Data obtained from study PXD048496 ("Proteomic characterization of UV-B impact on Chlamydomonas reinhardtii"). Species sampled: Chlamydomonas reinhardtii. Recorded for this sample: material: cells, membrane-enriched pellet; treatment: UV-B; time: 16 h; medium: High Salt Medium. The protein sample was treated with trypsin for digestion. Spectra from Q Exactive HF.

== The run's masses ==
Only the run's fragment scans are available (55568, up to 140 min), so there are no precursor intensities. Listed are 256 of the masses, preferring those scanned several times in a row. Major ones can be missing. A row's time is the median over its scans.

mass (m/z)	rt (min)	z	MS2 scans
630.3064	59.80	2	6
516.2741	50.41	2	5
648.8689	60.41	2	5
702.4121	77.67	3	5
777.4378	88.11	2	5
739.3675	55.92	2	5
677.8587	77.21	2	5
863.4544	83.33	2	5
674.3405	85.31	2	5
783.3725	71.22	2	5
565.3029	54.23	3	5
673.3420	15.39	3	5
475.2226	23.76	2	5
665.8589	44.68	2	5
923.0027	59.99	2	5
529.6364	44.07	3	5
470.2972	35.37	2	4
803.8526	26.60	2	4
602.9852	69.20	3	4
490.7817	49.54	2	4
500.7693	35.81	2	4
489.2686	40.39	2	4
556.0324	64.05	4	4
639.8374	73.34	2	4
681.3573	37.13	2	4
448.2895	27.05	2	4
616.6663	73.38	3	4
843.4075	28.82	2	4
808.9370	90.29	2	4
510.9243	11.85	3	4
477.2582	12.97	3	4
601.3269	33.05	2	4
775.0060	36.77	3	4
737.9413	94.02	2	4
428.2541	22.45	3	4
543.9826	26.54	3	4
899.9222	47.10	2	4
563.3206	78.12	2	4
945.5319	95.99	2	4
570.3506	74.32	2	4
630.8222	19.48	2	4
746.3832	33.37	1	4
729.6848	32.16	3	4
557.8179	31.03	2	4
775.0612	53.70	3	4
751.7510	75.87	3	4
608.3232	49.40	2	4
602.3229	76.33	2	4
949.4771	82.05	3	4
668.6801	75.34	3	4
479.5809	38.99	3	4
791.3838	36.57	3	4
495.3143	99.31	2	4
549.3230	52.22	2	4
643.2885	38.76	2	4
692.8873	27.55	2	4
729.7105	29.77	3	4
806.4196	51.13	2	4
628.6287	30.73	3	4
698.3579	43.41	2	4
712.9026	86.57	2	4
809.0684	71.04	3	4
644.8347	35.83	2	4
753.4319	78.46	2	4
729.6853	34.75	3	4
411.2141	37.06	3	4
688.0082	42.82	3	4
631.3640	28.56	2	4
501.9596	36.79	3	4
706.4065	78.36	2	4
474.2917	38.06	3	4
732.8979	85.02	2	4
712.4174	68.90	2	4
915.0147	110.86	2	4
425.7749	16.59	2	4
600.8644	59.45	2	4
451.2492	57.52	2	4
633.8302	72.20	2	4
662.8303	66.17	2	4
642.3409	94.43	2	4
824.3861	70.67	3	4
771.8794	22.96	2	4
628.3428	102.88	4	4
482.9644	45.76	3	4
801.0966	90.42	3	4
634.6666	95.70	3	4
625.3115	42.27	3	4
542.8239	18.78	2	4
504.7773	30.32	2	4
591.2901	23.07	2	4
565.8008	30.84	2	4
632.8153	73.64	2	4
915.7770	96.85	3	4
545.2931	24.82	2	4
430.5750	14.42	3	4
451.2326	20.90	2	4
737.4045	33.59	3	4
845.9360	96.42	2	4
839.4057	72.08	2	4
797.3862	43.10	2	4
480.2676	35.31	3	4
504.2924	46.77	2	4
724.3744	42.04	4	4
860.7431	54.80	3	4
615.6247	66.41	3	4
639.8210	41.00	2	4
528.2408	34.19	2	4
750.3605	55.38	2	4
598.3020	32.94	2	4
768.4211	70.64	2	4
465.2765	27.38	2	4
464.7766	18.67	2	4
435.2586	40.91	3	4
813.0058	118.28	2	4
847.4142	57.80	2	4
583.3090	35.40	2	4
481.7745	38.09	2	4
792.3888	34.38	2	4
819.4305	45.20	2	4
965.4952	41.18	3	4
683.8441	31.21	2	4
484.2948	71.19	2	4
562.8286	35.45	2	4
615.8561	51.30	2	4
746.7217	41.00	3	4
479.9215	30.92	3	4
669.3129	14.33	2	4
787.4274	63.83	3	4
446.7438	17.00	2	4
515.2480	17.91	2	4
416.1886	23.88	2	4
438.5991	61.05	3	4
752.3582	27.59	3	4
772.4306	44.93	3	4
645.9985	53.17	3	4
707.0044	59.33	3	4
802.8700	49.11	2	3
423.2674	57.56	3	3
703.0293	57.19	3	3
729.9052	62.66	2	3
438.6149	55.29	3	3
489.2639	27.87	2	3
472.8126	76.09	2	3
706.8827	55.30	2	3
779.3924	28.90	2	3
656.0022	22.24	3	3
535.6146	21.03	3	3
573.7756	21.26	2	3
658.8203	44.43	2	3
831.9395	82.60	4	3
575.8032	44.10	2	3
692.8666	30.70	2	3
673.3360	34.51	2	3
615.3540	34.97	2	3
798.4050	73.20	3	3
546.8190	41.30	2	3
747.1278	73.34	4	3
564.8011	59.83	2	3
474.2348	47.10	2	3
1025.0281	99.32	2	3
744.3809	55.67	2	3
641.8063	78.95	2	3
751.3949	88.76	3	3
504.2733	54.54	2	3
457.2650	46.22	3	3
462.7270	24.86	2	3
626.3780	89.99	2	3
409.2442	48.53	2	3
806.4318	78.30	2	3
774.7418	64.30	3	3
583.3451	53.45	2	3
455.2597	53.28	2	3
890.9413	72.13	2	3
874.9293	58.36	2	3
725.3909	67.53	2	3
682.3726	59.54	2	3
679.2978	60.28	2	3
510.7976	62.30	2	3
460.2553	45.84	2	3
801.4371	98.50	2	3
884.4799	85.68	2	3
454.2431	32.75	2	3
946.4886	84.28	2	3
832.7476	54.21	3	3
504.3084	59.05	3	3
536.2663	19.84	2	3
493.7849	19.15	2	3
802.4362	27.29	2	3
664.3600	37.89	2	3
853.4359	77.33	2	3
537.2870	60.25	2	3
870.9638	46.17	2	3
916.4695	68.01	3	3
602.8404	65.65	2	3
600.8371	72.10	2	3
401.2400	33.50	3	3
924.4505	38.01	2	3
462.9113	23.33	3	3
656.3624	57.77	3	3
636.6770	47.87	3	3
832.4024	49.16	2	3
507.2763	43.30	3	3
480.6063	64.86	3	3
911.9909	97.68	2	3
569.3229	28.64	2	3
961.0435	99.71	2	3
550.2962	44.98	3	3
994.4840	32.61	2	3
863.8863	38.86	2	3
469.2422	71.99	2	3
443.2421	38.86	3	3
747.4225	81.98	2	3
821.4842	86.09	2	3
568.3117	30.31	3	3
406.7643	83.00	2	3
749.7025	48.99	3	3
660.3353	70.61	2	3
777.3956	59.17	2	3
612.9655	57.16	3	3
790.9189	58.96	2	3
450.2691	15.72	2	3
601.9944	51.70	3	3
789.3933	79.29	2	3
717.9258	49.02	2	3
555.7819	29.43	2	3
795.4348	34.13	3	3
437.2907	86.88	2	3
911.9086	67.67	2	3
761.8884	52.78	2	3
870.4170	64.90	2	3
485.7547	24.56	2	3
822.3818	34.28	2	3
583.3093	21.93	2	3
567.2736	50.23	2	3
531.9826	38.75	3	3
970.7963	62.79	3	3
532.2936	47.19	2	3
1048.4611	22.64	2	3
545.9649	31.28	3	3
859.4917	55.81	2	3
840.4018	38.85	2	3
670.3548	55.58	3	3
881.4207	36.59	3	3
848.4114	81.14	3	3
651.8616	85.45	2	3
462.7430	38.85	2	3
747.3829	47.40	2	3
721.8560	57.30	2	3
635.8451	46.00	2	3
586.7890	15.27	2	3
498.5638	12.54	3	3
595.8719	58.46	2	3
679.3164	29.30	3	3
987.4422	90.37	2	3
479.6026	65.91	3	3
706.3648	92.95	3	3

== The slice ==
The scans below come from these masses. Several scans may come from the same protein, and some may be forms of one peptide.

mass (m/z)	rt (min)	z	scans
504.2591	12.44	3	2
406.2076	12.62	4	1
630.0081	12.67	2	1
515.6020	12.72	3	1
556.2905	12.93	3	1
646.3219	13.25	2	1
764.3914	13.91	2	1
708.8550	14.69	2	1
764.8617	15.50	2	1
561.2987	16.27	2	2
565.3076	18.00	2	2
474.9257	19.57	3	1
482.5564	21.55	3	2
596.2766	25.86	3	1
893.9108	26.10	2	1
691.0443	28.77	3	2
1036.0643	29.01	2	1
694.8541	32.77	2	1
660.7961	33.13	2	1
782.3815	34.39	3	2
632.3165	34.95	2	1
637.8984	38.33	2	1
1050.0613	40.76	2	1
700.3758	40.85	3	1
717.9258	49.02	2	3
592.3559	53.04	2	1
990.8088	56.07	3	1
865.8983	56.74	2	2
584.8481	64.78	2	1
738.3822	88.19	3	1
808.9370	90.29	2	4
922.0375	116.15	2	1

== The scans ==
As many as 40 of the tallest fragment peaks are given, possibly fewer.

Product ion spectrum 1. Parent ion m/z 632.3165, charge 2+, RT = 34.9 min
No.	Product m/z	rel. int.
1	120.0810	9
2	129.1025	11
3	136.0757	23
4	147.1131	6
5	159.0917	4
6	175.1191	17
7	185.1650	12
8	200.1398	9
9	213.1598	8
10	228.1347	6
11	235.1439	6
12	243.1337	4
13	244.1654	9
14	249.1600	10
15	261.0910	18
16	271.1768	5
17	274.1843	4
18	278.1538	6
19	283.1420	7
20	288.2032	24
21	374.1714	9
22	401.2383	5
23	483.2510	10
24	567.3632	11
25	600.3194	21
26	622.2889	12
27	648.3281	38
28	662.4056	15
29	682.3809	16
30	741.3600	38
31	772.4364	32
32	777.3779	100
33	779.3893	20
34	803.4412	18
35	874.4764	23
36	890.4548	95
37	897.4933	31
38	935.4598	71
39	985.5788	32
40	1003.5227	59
Ranked matches: {"MELLEGSSELR": "99%"}
Source protein: C2 domain-containing protein (CHLRE_12g498950v5, A8JGI8)
Peak assignments: [(175.1191, "y1+"), (243.1337, "int EL"), (261.0910, "b2+"), (271.1768, "y2-NH3+"), (288.2032, "y2+"), (374.1714, "b3+"), (648.3281, "y6+"), (777.3779, "y7+"), (890.4548, "y8+"), (1003.5227, "y9+")]

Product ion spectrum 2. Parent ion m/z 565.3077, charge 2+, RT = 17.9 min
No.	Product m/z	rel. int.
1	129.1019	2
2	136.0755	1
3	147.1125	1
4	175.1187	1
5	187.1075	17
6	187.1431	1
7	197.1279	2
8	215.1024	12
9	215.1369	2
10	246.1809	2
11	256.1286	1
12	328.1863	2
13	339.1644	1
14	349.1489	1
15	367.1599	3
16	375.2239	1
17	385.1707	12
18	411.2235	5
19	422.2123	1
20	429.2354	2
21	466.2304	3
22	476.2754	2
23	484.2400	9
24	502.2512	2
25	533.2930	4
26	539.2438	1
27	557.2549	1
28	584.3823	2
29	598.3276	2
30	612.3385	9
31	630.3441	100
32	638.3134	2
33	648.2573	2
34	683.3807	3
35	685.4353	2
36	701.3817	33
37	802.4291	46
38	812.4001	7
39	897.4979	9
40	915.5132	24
Ranked matches: {"DVLTAPGTEVK": "99%"}
Source protein: PsbP C-terminal domain-containing protein (CHLRE_12g509050v5, A8IKE6)
Peak assignments: [(129.1019, "y1-H2O+"), (147.1125, "y1+"), (187.1075, "a2+"), (187.1431, "int LT-CO"), (197.1279, "int LT-H2O"), (215.1024, "b2+"), (215.1369, "int LT"), (246.1809, "y2+"), (256.1286, "int PGT"), (328.1863, "b3+"), (375.2239, "y3+"), (385.1707, "int PGTE"), (411.2235, "b4-H2O+"), (429.2354, "b4+"), (476.2754, "y4+"), (484.2400, "int PGTEV"), (533.2930, "y5+"), (612.3385, "y6-H2O+"), (630.3441, "y6+"), (701.3817, "y7+"), (802.4291, "y8+"), (897.4979, "y9-H2O+"), (915.5132, "y9+")]

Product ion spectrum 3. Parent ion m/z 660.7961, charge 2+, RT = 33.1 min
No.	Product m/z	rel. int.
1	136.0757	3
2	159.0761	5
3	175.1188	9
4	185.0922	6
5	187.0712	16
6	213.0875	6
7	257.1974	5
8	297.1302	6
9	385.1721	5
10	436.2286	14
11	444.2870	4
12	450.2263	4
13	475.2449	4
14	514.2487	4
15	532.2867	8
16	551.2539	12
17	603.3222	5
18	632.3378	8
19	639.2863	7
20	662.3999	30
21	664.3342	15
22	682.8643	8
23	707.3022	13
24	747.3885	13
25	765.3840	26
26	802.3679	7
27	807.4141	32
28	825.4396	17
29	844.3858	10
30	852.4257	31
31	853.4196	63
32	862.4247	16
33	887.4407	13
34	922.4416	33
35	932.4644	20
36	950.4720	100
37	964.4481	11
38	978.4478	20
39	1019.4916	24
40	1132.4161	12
Ranked matches: {"DADPDFGAWQAK": "99%"}
Source protein: Uncharacterized protein (CHLRE_06g278221v5, A0A2K3DP79)
Peak assignments: [(159.0761, "a2+"), (187.0712, "b2+"), (532.2867, "y4+"), (603.3222, "y5+"), (807.4141, "y7+"), (922.4416, "y8+"), (1019.4916, "y9+")]

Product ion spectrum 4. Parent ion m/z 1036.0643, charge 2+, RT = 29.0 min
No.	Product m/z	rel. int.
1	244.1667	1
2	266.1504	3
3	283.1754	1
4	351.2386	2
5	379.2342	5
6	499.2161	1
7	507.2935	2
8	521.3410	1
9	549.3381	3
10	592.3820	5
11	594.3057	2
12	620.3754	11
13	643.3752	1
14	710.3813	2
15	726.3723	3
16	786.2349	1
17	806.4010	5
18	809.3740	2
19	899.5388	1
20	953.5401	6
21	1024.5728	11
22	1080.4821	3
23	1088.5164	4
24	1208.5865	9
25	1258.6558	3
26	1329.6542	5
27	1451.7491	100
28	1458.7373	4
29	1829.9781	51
Ranked matches: {"GLAPPALPQSDAPNVAAEKPK": "90%"}
Source protein: Cytochrome b6-f complex subunit petO, chloroplastic (PETO, Q9LLC6)
Peak assignments: [(244.1667, "y2+"), (266.1504, "int APP"), (379.2342, "int LAPP"), (499.2161, "int PQSDA"), (507.2935, "b6+"), (592.3820, "a7+"), (620.3754, "b7+"), (643.3752, "y6+"), (726.3723, "y14++"), (953.5401, "y9+"), (1024.5728, "y10+"), (1329.6542, "b14+"), (1451.7491, "y14+"), (1829.9781, "y18+")]

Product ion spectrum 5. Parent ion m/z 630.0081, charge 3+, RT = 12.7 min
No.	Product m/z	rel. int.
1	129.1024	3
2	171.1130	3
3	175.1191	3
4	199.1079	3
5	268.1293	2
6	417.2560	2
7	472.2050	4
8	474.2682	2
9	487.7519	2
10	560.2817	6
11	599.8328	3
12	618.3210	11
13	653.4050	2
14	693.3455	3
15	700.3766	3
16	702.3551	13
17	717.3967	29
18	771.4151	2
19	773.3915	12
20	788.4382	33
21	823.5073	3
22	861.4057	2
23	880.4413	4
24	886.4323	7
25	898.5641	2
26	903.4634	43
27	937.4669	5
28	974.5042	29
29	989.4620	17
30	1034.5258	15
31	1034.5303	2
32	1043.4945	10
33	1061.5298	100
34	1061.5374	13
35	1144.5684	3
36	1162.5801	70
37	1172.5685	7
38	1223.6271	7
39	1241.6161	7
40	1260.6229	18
Ranked matches: {"KVFKPQVASEAAANEAAR selected as M+1": "85%"}
Source protein: Cytosolic endo-beta-N-acetylglucosaminidase TIM barrel domain-containing protein (CHLRE_13g582250v5, A0A2K3D0F9)
Peak assignments: [(175.1191, "y1+"), (560.2817, "y5+"), (702.3551, "y7+"), (773.3915, "y8+"), (898.5641, "b8+"), (989.4620, "y10+")]

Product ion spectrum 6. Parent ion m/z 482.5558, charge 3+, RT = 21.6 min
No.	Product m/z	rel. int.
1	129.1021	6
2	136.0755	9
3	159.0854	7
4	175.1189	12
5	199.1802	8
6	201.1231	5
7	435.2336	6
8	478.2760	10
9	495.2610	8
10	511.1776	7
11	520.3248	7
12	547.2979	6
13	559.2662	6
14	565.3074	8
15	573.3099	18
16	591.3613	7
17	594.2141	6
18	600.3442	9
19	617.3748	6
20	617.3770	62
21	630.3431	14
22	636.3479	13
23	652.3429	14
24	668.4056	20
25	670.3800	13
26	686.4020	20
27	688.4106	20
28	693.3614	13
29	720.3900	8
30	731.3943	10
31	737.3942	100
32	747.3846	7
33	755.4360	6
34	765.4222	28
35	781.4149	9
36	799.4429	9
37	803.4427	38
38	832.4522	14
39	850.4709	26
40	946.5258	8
Ranked matches: {"DSNNYAGYEATLK": "60%"}
Source protein: Cytochrome b6-f complex subunit petO, chloroplastic (PETO, Q9LLC6), if the peptide is right
Peak assignments: [(129.1021, "y1-H2O+"), (136.0755, "immonium Y"), (594.2141, "b5+"), (781.4149, "y7+")]

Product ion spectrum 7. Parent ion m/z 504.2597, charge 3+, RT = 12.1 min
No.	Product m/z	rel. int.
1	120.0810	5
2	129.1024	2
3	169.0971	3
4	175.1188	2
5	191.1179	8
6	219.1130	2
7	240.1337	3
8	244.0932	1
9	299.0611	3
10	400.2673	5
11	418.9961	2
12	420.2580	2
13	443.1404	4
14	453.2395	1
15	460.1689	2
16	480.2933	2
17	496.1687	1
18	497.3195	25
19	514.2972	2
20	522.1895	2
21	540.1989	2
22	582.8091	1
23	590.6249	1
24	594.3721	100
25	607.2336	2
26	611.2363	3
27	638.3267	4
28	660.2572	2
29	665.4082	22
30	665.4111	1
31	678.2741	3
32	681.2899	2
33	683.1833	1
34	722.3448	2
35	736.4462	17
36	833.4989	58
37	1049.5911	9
Ranked matches: {"AFQDDTPAAPPPKR": "99%"}
Source protein: Cytochrome b6-f complex subunit petO, chloroplastic (PETO, Q9LLC6)
Peak assignments: [(120.0810, "immonium F"), (169.0971, "int PA"), (175.1188, "y1+"), (191.1179, "a2+"), (219.1130, "b2+"), (240.1337, "int PAA"), (244.0932, "int QD"), (400.2673, "y3+"), (420.2580, "int PPPK"), (460.1689, "int QDDT"), (480.2933, "y4-NH3+"), (497.3195, "y4+"), (582.8091, "y11++"), (594.3721, "y5+"), (638.3267, "y12-NH3++"), (660.2572, "b6-H2O+"), (665.4082, "y6+"), (678.2741, "b6+"), (736.4462, "y7+"), (833.4989, "y8+")]

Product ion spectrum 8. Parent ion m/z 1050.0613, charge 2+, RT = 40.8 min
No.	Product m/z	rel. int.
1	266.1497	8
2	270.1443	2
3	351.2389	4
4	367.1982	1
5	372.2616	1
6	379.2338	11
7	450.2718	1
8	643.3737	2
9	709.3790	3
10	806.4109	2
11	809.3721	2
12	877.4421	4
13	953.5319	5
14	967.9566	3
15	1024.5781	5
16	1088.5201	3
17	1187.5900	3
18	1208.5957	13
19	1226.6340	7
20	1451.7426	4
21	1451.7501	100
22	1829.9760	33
Ranked matches: {"(+27.99)-GLAPPALPQSDAPNVAAEKPK": "35%"}
Source protein: Cytochrome b6-f complex subunit petO, chloroplastic (PETO, Q9LLC6), if the peptide is right
Peak assignments: [(266.1497, "int APP"), (270.1443, "b3+"), (367.1982, "b4+"), (372.2616, "y3+"), (379.2338, "int LAPP"), (643.3737, "y6+"), (953.5319, "y9+"), (1024.5781, "y10+"), (1226.6340, "y12+"), (1451.7501, "y14+"), (1829.9760, "y18+")]

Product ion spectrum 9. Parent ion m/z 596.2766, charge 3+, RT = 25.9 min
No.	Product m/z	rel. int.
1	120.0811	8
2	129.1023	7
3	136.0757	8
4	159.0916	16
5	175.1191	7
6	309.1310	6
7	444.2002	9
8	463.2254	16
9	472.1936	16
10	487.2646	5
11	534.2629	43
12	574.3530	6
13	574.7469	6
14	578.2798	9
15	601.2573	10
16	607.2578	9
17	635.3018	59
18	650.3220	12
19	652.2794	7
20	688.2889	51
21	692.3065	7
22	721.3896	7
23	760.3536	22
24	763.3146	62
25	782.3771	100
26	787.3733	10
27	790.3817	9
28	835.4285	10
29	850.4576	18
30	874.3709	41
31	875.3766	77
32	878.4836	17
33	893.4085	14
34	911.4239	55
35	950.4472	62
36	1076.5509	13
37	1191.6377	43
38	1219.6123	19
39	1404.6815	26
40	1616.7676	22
Ranked matches: {"GHNYYQIEFTASNSR": "99%"}
Source protein: PsbP C-terminal domain-containing protein (CHLRE_12g509050v5, A8IKE6)
Peak assignments: [(120.0811, "immonium F"), (136.0757, "immonium Y"), (175.1191, "y1+"), (309.1310, "b3+"), (444.2002, "a4+"), (463.2254, "y4+"), (472.1936, "b4+"), (534.2629, "y5+"), (763.3146, "b6+"), (782.3771, "y7+"), (893.4085, "y8-H2O+"), (911.4239, "y8+")]

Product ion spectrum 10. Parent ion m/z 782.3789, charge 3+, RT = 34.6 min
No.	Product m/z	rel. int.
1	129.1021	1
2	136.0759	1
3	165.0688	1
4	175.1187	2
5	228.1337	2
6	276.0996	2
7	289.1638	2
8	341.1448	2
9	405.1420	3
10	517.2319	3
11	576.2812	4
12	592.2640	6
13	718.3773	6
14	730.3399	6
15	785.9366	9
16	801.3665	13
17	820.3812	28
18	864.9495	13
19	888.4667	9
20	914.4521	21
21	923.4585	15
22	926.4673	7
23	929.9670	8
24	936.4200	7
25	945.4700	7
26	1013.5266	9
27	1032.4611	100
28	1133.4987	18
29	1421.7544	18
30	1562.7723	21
Ranked matches: unassigned

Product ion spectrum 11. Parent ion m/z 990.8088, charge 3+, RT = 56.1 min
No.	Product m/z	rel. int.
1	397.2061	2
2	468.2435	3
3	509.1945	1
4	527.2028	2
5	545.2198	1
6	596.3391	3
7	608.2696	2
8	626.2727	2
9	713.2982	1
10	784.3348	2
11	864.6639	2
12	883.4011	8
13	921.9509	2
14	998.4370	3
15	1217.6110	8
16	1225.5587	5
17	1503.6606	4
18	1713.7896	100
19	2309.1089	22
Ranked matches: {"DASTTSVPAVEAKPLYDNLDVAC(+57.02)TNYR": "90%"}
Source protein: Uncharacterized protein (CHLRE_08g379200v5, A8IZ88)
Peak assignments: [(397.2061, "int PAVE"), (468.2435, "int PAVEA"), (545.2198, "b6-H2O+"), (596.3391, "int PAVEAK"), (713.2982, "y5+"), (784.3348, "y6+"), (883.4011, "y7+"), (921.9509, "b18-NH3++"), (998.4370, "y8+"), (1225.5587, "y10+"), (1503.6606, "y12+"), (1713.7896, "y14+"), (2309.1089, "y20+")]

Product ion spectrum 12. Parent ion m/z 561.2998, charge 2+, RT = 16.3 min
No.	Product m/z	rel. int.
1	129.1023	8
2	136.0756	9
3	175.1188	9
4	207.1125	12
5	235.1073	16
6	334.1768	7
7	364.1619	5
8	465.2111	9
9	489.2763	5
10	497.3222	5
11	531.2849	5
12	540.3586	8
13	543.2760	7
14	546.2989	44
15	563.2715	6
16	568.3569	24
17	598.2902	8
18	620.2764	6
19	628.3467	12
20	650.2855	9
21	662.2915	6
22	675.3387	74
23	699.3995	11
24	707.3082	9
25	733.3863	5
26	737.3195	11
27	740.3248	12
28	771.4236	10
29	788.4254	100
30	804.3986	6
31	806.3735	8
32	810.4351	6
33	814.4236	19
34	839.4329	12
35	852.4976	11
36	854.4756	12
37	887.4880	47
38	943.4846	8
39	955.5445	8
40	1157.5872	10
Ranked matches: {"AYVIEGGAVSR": "99%"}
Source protein: Uncharacterized protein (CHLRE_13g606850v5, A0A2K3D1J1)
Peak assignments: [(136.0756, "immonium Y"), (175.1188, "y1+"), (207.1125, "a2+"), (235.1073, "b2+"), (334.1768, "b3+"), (489.2763, "y5+"), (546.2989, "y6+"), (675.3387, "y7+"), (788.4254, "y8+"), (887.4880, "y9+")]

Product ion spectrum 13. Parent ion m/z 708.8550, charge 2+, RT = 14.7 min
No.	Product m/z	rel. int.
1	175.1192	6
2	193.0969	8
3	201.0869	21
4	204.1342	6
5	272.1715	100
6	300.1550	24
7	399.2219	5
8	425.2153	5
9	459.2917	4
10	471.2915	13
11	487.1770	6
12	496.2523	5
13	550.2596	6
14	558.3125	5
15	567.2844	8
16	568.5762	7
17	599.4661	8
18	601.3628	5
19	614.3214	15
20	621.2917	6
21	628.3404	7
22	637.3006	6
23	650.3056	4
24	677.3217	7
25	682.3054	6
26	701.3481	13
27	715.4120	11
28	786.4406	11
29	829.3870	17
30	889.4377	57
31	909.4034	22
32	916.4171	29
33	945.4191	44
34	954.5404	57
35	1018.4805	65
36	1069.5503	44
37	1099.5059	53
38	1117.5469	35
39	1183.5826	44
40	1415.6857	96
Ranked matches: {"AEVVESTSGGLDPR": "99%"}
Source protein: Cytochrome b6-f complex subunit petO, chloroplastic (PETO, Q9LLC6)
Peak assignments: [(175.1192, "y1+"), (201.0869, "b2+"), (272.1715, "y2+"), (300.1550, "b3+"), (399.2219, "b4+"), (614.3214, "y6+"), (889.4377, "y9+"), (1018.4805, "y10+"), (1117.5469, "y11+")]

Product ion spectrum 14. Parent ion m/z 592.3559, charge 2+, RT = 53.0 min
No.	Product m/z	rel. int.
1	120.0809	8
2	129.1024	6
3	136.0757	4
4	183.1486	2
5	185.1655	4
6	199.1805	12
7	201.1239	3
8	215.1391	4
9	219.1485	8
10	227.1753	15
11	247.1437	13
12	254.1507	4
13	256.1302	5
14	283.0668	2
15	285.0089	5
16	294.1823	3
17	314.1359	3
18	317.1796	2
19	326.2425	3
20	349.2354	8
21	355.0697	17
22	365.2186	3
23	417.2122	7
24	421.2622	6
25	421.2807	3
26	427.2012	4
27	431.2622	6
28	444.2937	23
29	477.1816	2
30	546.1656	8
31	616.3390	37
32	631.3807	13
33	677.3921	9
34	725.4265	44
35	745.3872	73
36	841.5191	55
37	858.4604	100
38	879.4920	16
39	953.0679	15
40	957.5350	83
Ranked matches: {"LLVLEGDGLVR": "99%"}
Source protein: ABC transporter domain-containing protein (CHLRE_06g265100v5, A0A2K3DMY4)
Peak assignments: [(199.1805, "a2+"), (227.1753, "b2+"), (326.2425, "b3+"), (444.2937, "y4+"), (616.3390, "y6+"), (745.3872, "y7+"), (858.4604, "y8+"), (957.5350, "y9+")]

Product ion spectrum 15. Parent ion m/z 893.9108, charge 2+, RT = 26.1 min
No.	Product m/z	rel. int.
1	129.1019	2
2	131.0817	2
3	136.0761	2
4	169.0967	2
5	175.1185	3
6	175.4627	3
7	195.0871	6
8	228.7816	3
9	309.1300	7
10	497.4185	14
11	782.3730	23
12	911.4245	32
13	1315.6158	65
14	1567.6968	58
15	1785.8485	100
The same neutral mass as scan 9, at another charge and at about the same time. The peaks in common include scan 9's b3+, y1+, y7+ and y8+.
Ranked matches: {"GHNYYQIEFTASNSR": "90%"}
Source protein: PsbP C-terminal domain-containing protein (CHLRE_12g509050v5, A8IKE6)
Peak assignments: [(136.0761, "immonium Y"), (175.1185, "y1+"), (195.0871, "b2+"), (309.1300, "b3+"), (782.3730, "y7+"), (911.4245, "y8+"), (1315.6158, "y11+")]

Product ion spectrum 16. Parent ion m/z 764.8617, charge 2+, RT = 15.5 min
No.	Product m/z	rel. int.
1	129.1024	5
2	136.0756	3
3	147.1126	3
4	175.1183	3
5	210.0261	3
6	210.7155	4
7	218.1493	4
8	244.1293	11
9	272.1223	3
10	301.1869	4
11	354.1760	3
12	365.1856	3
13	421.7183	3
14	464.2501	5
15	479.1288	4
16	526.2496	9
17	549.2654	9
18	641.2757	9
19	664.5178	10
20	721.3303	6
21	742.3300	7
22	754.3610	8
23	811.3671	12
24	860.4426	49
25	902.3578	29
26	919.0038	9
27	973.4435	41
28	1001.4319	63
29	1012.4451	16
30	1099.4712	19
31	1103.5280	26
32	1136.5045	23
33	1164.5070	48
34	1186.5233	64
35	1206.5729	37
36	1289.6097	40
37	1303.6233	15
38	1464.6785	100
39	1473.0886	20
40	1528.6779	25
Ranked matches: {"SGVVSSGNSLDYTDK": "99%"}
Source protein: Nucleoside phosphorylase domain-containing protein (CHLRE_03g162550v5, A0A2K3DWH6)
Peak assignments: [(129.1024, "y1-H2O+"), (136.0756, "immonium Y"), (147.1126, "y1+"), (244.1293, "b3+"), (526.2496, "y4+"), (641.2757, "y5+"), (721.3303, "y14++"), (754.3610, "y6+"), (1012.4451, "y9+"), (1099.4712, "y10+"), (1186.5233, "y11+")]

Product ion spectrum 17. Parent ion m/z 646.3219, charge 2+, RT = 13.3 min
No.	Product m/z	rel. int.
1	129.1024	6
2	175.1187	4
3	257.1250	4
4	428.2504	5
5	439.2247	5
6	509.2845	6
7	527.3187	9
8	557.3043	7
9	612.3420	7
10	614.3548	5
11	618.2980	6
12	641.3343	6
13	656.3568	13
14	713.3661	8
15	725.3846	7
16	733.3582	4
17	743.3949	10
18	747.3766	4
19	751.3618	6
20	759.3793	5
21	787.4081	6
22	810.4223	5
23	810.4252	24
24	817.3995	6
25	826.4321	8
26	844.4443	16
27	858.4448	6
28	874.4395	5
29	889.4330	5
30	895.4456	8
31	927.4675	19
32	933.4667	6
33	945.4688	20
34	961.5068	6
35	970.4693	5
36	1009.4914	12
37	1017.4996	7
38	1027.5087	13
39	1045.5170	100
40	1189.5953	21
Ranked matches: {"KAEVVESTSGGLD": "99%"}
Source protein: Cytochrome b6-f complex subunit petO, chloroplastic (PETO, Q9LLC6)
Peak assignments: [(428.2504, "b4+"), (527.3187, "b5+"), (656.3568, "b6+"), (725.3846, "b7-H2O+"), (743.3949, "b7+"), (826.4321, "b8-H2O+"), (844.4443, "b8+"), (1027.5087, "b11-H2O+"), (1045.5170, "b11+")]

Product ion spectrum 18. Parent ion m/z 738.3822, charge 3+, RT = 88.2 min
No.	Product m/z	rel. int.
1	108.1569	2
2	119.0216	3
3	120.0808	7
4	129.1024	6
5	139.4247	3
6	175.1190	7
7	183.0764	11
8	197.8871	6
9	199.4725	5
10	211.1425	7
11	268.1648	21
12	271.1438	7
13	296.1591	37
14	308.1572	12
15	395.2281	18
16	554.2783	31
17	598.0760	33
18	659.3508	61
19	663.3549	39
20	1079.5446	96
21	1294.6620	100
Ranked matches: no confident match

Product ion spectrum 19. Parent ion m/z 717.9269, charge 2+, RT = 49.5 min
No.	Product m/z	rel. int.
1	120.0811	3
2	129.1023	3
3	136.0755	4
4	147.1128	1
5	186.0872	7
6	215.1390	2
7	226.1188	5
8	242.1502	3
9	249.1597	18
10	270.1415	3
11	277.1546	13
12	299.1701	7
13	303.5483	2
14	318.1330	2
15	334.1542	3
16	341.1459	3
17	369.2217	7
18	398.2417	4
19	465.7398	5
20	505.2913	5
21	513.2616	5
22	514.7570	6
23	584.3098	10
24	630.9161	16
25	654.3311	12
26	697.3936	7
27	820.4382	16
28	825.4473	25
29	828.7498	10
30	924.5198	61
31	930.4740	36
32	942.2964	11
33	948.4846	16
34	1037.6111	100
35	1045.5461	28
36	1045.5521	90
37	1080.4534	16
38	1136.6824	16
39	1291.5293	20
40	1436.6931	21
Ranked matches: {"GQLVLVQITNPPR": "99%"}
Source protein: Uncharacterized protein (CHLRE_06g278221v5, A0A2K3DP79)
Peak assignments: [(186.0872, "b2+"), (299.1701, "b3+"), (369.2217, "y3+"), (398.2417, "b4+"), (584.3098, "y5+"), (697.3936, "y6+"), (825.4473, "y7+"), (924.5198, "y8+"), (1037.6111, "y9+"), (1136.6824, "y10+")]

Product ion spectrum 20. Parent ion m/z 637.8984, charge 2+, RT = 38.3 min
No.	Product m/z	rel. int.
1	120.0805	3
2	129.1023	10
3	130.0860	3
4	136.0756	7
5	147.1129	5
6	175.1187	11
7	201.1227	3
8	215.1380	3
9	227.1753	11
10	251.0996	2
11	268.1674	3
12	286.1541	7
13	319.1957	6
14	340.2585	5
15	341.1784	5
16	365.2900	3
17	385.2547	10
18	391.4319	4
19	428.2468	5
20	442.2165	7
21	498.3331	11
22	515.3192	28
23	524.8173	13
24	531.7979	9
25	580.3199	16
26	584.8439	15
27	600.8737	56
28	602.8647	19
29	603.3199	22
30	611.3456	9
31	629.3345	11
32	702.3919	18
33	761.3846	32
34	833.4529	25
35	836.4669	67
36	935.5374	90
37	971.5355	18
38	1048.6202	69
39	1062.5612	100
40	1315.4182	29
Ranked matches: {"LIIVSNHLPLR": "99%"}
Source protein: Uncharacterized protein (CHLRE_06g278221v5, A0A2K3DP79)
Peak assignments: [(175.1187, "y1+"), (227.1753, "b2+"), (340.2585, "b3+"), (385.2547, "y3+"), (498.3331, "y4+"), (524.8173, "y9++"), (836.4669, "y7+"), (935.5374, "y8+"), (1048.6202, "y9+")]

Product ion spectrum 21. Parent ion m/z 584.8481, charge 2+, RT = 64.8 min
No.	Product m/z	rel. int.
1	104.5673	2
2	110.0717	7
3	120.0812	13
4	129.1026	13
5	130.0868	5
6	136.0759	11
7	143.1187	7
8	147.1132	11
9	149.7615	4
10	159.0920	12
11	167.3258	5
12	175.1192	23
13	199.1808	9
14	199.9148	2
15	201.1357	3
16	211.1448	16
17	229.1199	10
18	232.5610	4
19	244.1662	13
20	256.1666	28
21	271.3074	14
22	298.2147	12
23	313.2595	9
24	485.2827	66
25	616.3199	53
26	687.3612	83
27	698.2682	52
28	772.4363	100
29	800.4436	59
Ranked matches: {"ALALLAMPGVGR": "99%"}
Source protein: Uncharacterized protein (CHLRE_13g606850v5, A0A2K3D1J1)
Peak assignments: [(175.1192, "y1+"), (256.1666, "b3+"), (298.2147, "int LAL"), (485.2827, "y5+"), (616.3199, "y6+"), (687.3612, "y7+"), (800.4436, "y8+")]

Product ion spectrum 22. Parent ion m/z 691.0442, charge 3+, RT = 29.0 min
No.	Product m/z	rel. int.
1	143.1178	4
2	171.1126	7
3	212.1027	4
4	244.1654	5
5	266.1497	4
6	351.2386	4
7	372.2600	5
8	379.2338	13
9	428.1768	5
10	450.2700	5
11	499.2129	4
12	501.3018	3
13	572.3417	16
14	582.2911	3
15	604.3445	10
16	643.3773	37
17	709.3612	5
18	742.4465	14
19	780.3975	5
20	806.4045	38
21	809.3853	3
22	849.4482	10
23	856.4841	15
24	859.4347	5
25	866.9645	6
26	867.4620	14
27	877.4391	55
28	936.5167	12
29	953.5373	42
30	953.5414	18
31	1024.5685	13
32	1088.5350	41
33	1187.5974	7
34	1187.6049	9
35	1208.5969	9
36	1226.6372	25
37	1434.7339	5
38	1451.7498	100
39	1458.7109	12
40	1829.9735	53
The same neutral mass as scan 4, at another charge and at about the same time. Shared peaks include scan 4's y2+, y6+, y9+, y10+, y14+ and y18+.
Ranked matches: {"GLAPPALPQSDAPNVAAEKPK": "99%"}
Source protein: Cytochrome b6-f complex subunit petO, chloroplastic (PETO, Q9LLC6)
Peak assignments: [(143.1178, "a2+"), (171.1126, "b2+"), (212.1027, "int PN"), (244.1654, "y2+"), (266.1497, "int APP"), (372.2600, "y3+"), (379.2338, "int LAPP"), (428.1768, "int PQSD"), (499.2129, "int PQSDA"), (501.3018, "y4+"), (572.3417, "y5+"), (582.2911, "int PNVAAE"), (604.3445, "int PPALPQ"), (643.3773, "y6+"), (742.4465, "y7+"), (856.4841, "y8+"), (866.9645, "y17++"), (936.5167, "y9-NH3+"), (953.5414, "y9+"), (1024.5685, "y10+"), (1226.6372, "y12+"), (1434.7339, "y14-NH3+"), (1451.7498, "y14+"), (1829.9735, "y18+")]

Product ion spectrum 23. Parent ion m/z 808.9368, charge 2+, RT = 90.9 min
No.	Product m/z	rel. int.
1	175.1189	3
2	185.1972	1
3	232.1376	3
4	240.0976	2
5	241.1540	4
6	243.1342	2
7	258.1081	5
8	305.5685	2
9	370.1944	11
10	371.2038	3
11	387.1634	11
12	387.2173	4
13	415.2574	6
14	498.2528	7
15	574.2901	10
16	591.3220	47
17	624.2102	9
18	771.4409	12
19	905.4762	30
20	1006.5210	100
Ranked matches: unidentified

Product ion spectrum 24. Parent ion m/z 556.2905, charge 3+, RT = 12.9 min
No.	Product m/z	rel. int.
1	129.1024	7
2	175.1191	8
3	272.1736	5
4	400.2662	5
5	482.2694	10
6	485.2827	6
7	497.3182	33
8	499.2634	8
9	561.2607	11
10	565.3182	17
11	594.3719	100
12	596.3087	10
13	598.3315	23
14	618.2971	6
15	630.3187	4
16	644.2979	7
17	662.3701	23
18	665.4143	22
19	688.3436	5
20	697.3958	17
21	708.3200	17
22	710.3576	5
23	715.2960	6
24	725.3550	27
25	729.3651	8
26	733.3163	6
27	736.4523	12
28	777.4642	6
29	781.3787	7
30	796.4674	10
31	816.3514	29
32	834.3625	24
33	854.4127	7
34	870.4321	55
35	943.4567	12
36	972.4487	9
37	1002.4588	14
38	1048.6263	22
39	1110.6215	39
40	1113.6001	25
Ranked matches: no reliable match

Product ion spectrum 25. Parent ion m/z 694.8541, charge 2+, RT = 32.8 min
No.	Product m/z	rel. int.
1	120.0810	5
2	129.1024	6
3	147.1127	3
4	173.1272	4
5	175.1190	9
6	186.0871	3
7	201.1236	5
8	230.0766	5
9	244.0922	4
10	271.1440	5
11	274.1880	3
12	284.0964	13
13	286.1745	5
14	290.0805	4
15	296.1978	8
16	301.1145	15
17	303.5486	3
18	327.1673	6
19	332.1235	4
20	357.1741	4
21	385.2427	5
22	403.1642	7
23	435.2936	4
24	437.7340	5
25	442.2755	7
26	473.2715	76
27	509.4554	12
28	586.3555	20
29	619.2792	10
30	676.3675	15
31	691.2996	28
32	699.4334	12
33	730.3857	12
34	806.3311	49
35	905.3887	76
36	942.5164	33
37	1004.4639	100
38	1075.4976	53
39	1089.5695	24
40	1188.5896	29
Ranked matches: {"VTLAVVDC(+57.02)C(+57.02)PVR": "99%"}
Source protein: Uncharacterized protein (CHLRE_13g587100v5, A8HUP3)
Peak assignments: [(173.1272, "a2+"), (175.1190, "y1+"), (201.1236, "b2+"), (274.1880, "y2+"), (286.1745, "int TLA"), (296.1978, "b3-H2O+"), (385.2427, "b4+"), (691.2996, "y5+"), (806.3311, "y6+"), (905.3887, "y7+"), (1004.4639, "y8+"), (1075.4976, "y9+"), (1188.5896, "y10+")]

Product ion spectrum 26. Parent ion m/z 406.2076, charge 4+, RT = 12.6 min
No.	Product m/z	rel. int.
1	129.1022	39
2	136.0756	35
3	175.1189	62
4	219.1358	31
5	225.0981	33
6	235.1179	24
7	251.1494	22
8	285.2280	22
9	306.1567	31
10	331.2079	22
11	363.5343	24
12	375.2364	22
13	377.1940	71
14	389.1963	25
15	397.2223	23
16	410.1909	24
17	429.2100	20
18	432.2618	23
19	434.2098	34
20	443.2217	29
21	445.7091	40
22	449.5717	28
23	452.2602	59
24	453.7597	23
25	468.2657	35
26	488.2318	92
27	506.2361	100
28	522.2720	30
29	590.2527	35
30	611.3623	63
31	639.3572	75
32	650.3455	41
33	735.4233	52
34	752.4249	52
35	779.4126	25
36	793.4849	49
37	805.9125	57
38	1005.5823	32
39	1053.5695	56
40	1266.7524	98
Ranked matches: {"SHAEEHKALIEAMR": "99%"}
Source protein: Uncharacterized protein (CHLRE_08g379200v5, A8IZ88)
Peak assignments: [(175.1189, "y1+"), (225.0981, "b2+"), (306.1567, "y2+"), (377.1940, "y3+"), (410.1909, "b7++"), (445.7091, "b8++"), (488.2318, "y4-H2O+"), (506.2361, "y4+")]

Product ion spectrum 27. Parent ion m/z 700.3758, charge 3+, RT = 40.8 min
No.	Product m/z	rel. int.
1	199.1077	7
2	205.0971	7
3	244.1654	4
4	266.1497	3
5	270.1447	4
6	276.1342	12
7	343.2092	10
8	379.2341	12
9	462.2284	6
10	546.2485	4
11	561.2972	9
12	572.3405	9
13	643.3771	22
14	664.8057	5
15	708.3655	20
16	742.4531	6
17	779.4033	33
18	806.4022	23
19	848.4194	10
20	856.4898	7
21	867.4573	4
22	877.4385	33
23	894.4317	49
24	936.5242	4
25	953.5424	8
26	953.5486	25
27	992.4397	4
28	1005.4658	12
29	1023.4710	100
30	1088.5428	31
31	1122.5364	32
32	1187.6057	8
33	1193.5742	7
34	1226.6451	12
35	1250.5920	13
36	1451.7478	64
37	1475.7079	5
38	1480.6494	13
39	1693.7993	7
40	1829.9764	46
Compared with scan 4, the neutral mass is about 27.99 Da heavier. Recurring here: that scan's y2+, y6+, y9+, y14+ and y18+.
Ranked matches: {"(+27.99)-GLAPPALPQSDAPNVAAEKPK": "85%"}
Source protein: Cytochrome b6-f complex subunit petO, chloroplastic (PETO, Q9LLC6)
Peak assignments: [(199.1077, "b2+"), (244.1654, "y2+"), (266.1497, "int APP"), (270.1447, "b3+"), (379.2341, "int LAPP"), (561.2972, "y11-H2O++"), (572.3405, "y5+"), (643.3771, "y6+"), (742.4531, "y7+"), (856.4898, "y8+"), (936.5242, "y9-NH3+"), (953.5424, "y9+"), (1226.6451, "y12+"), (1451.7478, "y14+"), (1829.9764, "y18+")]

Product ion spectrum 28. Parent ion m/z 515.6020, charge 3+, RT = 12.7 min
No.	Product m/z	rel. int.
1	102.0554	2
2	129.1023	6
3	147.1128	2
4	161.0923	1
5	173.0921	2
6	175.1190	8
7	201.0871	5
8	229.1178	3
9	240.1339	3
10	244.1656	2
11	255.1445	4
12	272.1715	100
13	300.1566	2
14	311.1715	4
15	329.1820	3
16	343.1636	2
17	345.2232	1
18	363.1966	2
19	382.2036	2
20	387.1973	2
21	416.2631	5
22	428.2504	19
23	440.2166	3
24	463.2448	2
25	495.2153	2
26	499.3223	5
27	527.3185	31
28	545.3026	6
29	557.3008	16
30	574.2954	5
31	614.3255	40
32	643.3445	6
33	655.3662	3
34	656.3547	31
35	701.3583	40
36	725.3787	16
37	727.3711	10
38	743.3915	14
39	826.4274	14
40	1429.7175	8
Compared with scan 13, this peptide measures about 128.09 Da heavier. Shared peaks include scan 13's y1+, y2+ and y6+. Moved by the same mass: scan 13's b2+ to 329.1820 (b3+ here), b3+ to 428.2504 (b4+ here), b4+ to 527.3185 (b5+ here).
Ranked matches: {"KAEVVESTSGGLDPR": "99%"}
Source protein: Cytochrome b6-f complex subunit petO, chloroplastic (PETO, Q9LLC6)
Peak assignments: [(102.0554, "immonium E"), (173.0921, "int AE-CO"), (175.1190, "y1+"), (201.0871, "int AE"), (229.1178, "int EV"), (255.1445, "y2-NH3+"), (272.1715, "y2+"), (300.1566, "int AEV"), (311.1715, "b3-H2O+"), (329.1820, "b3+"), (343.1636, "int GGLD"), (363.1966, "b7-H2O++"), (387.1973, "y3+"), (428.2504, "b4+"), (499.3223, "a5+"), (527.3185, "b5+"), (557.3008, "y5+"), (614.3255, "y6+"), (656.3547, "b6+"), (701.3583, "y7+"), (725.3787, "b7-H2O+"), (743.3915, "b7+"), (826.4274, "b8-H2O+")]

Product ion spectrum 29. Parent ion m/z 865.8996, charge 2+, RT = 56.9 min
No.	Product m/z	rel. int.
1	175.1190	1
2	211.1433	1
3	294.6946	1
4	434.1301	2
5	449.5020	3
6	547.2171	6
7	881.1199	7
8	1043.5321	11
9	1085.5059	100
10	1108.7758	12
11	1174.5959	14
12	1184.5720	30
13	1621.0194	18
Ranked matches: {"DGM(+15.99)NLVPYEYVVC(+57.02)R": "90%"}
Source protein: Uncharacterized protein (CHLRE_06g278221v5, A0A2K3DP79)
Peak assignments: [(175.1190, "y1+"), (434.1301, "b4+"), (547.2171, "b5+"), (1085.5059, "y8+"), (1184.5720, "y9+")]

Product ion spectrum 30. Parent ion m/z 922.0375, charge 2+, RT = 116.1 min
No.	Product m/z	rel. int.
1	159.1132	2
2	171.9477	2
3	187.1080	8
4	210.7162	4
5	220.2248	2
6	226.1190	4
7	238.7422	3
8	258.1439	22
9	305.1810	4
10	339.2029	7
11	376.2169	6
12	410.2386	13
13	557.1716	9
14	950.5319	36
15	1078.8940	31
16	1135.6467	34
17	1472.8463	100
Ranked matches: {"SVALPGALALTIGGFVAASK": "90%"}
Source protein: Cytochrome b6-f complex subunit petO, chloroplastic (PETO, Q9LLC6)
Peak assignments: [(159.1132, "a2+"), (187.1080, "b2+"), (226.1190, "int PGA"), (258.1439, "b3+"), (305.1810, "y3+"), (339.2029, "int ALPG"), (376.2169, "y4+"), (410.2386, "int PGALA"), (950.5319, "y10+"), (1472.8463, "y16+")]

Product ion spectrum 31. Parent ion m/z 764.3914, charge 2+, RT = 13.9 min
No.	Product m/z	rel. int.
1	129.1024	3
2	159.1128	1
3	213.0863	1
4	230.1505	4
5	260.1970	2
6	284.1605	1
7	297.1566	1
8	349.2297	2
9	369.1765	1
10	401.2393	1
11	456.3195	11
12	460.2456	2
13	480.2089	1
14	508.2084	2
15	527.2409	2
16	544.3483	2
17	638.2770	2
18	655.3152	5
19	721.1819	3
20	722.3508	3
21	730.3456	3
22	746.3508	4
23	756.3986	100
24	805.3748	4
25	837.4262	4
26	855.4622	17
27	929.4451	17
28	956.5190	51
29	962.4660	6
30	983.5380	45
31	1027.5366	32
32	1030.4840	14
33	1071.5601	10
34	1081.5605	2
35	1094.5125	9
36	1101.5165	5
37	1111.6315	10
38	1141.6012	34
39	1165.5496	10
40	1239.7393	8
Ranked matches: {"VGTENATVPAQVGER": "90%"}
Source protein: Uncharacterized protein (CHLRE_14g611950v5, A0A2K3CXA5)
Peak assignments: [(129.1024, "a2+"), (230.1505, "a3+"), (297.1566, "int PAQ"), (369.1765, "b4-H2O+"), (460.2456, "y4+"), (655.3152, "b7-H2O+"), (756.3986, "y7+"), (855.4622, "y8+"), (956.5190, "y9+"), (1027.5366, "y10+"), (1141.6012, "y11+")]
Probable co-eluting peptide: SVTKKPDLSDPVLK [z=2] - y2+ 260.1970, y4+ 456.3195, y9+ 983.5380, b10+ 1071.5601, y10+ 1111.6315

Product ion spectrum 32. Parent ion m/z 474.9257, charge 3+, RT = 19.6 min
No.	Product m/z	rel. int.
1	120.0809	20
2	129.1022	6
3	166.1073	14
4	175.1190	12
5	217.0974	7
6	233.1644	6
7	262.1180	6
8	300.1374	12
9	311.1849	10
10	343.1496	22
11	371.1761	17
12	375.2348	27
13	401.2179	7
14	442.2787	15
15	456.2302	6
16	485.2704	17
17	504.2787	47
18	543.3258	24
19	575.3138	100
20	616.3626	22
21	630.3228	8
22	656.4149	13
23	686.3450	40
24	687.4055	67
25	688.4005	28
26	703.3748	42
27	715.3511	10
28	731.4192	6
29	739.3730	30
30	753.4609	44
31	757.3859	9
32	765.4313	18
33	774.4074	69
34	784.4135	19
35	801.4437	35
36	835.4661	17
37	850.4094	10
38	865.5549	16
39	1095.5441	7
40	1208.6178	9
Ranked matches: no peptide assigned

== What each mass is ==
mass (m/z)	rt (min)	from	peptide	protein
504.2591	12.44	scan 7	AFQDDTPAAPPPKR	PETO
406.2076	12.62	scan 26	SHAEEHKALIEAMR	Uncharacterized protein (A8IZ88)
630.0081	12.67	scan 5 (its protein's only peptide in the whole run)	KVFKPQVASEAAANEAAR selected as M+1	Cytosolic endo-beta-N-acetylglucosaminidase TIM barrel domain-containing protein (A0A2K3D0F9) (rests on one peptide)
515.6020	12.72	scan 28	KAEVVESTSGGLDPR	PETO
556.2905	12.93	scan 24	unknown	-
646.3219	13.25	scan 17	KAEVVESTSGGLD	PETO
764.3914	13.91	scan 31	VGTENATVPAQVGER	Uncharacterized protein (A0A2K3CXA5)
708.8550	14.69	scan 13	AEVVESTSGGLDPR	PETO
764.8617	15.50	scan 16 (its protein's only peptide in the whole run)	SGVVSSGNSLDYTDK	Nucleoside phosphorylase domain-containing protein (A0A2K3DWH6) (rests on one peptide)
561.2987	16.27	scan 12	AYVIEGGAVSR	Uncharacterized protein (A0A2K3D1J1)
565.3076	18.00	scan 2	DVLTAPGTEVK	PsbP C-terminal domain-containing protein (A8IKE6)
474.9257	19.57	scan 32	unknown	-
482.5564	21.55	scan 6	DSNNYAGYEATLK (uncertain)	PETO, if the peptide is right
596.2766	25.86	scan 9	GHNYYQIEFTASNSR	PsbP C-terminal domain-containing protein (A8IKE6)
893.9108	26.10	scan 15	GHNYYQIEFTASNSR	PsbP C-terminal domain-containing protein (A8IKE6)
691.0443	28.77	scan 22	GLAPPALPQSDAPNVAAEKPK	PETO
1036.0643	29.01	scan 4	GLAPPALPQSDAPNVAAEKPK	PETO
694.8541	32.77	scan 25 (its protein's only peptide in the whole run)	VTLAVVDC(+57.02)C(+57.02)PVR	Uncharacterized protein (A8HUP3) (rests on one peptide)
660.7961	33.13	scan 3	DADPDFGAWQAK	Uncharacterized protein (A0A2K3DP79)
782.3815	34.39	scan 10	unknown	-
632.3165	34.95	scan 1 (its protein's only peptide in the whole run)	MELLEGSSELR	C2 domain-containing protein (A8JGI8) (rests on one peptide)
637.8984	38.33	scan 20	LIIVSNHLPLR	Uncharacterized protein (A0A2K3DP79)
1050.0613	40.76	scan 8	(+27.99)-GLAPPALPQSDAPNVAAEKPK (only a guess)	PETO, if the peptide is right
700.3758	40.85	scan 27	(+27.99)-GLAPPALPQSDAPNVAAEKPK	PETO
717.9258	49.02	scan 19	GQLVLVQITNPPR	Uncharacterized protein (A0A2K3DP79)
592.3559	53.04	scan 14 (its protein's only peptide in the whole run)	LLVLEGDGLVR	ABC transporter domain-containing protein (A0A2K3DMY4) (rests on one peptide)
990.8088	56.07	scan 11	DASTTSVPAVEAKPLYDNLDVAC(+57.02)TNYR	Uncharacterized protein (A8IZ88)
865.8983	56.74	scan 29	DGM(+15.99)NLVPYEYVVC(+57.02)R	Uncharacterized protein (A0A2K3DP79)
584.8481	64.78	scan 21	ALALLAMPGVGR	Uncharacterized protein (A0A2K3D1J1)
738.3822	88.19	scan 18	unknown	-
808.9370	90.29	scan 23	unknown	-
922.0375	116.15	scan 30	SVALPGALALTIGGFVAASK	PETO

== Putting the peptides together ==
- Scans 2, 9 and 15: 2 peptides of PsbP C-terminal domain-containing protein (CHLRE_12g509050v5, A8IKE6). These scans cover residues 137-147 and 158-172 of its 218 residues.
- Scans 3, 19, 20 and 29: 4 peptides of Uncharacterized protein (CHLRE_06g278221v5, A0A2K3DP79). These scans cover residues 52-62, 357-369, 430-443 and 733-744 of its 912 residues.
- Scans 4, 7, 13, 17, 22, 27, 28 and 30: 6 peptides of Cytochrome b6-f complex subunit petO, chloroplastic (PETO, Q9LLC6). These scans cover residues 63-76 and 80-135 of its 198 residues. Scans 6 and 8 may belong here too.
- Scans 11 and 26: 2 peptides of Uncharacterized protein (CHLRE_08g379200v5, A8IZ88). These scans cover residues 37-63 and 314-327 of its 346 residues.
- Scans 12 and 21: 2 peptides of Uncharacterized protein (CHLRE_13g606850v5, A0A2K3D1J1). These scans cover residues 338-349 and 537-547 of its 851 residues.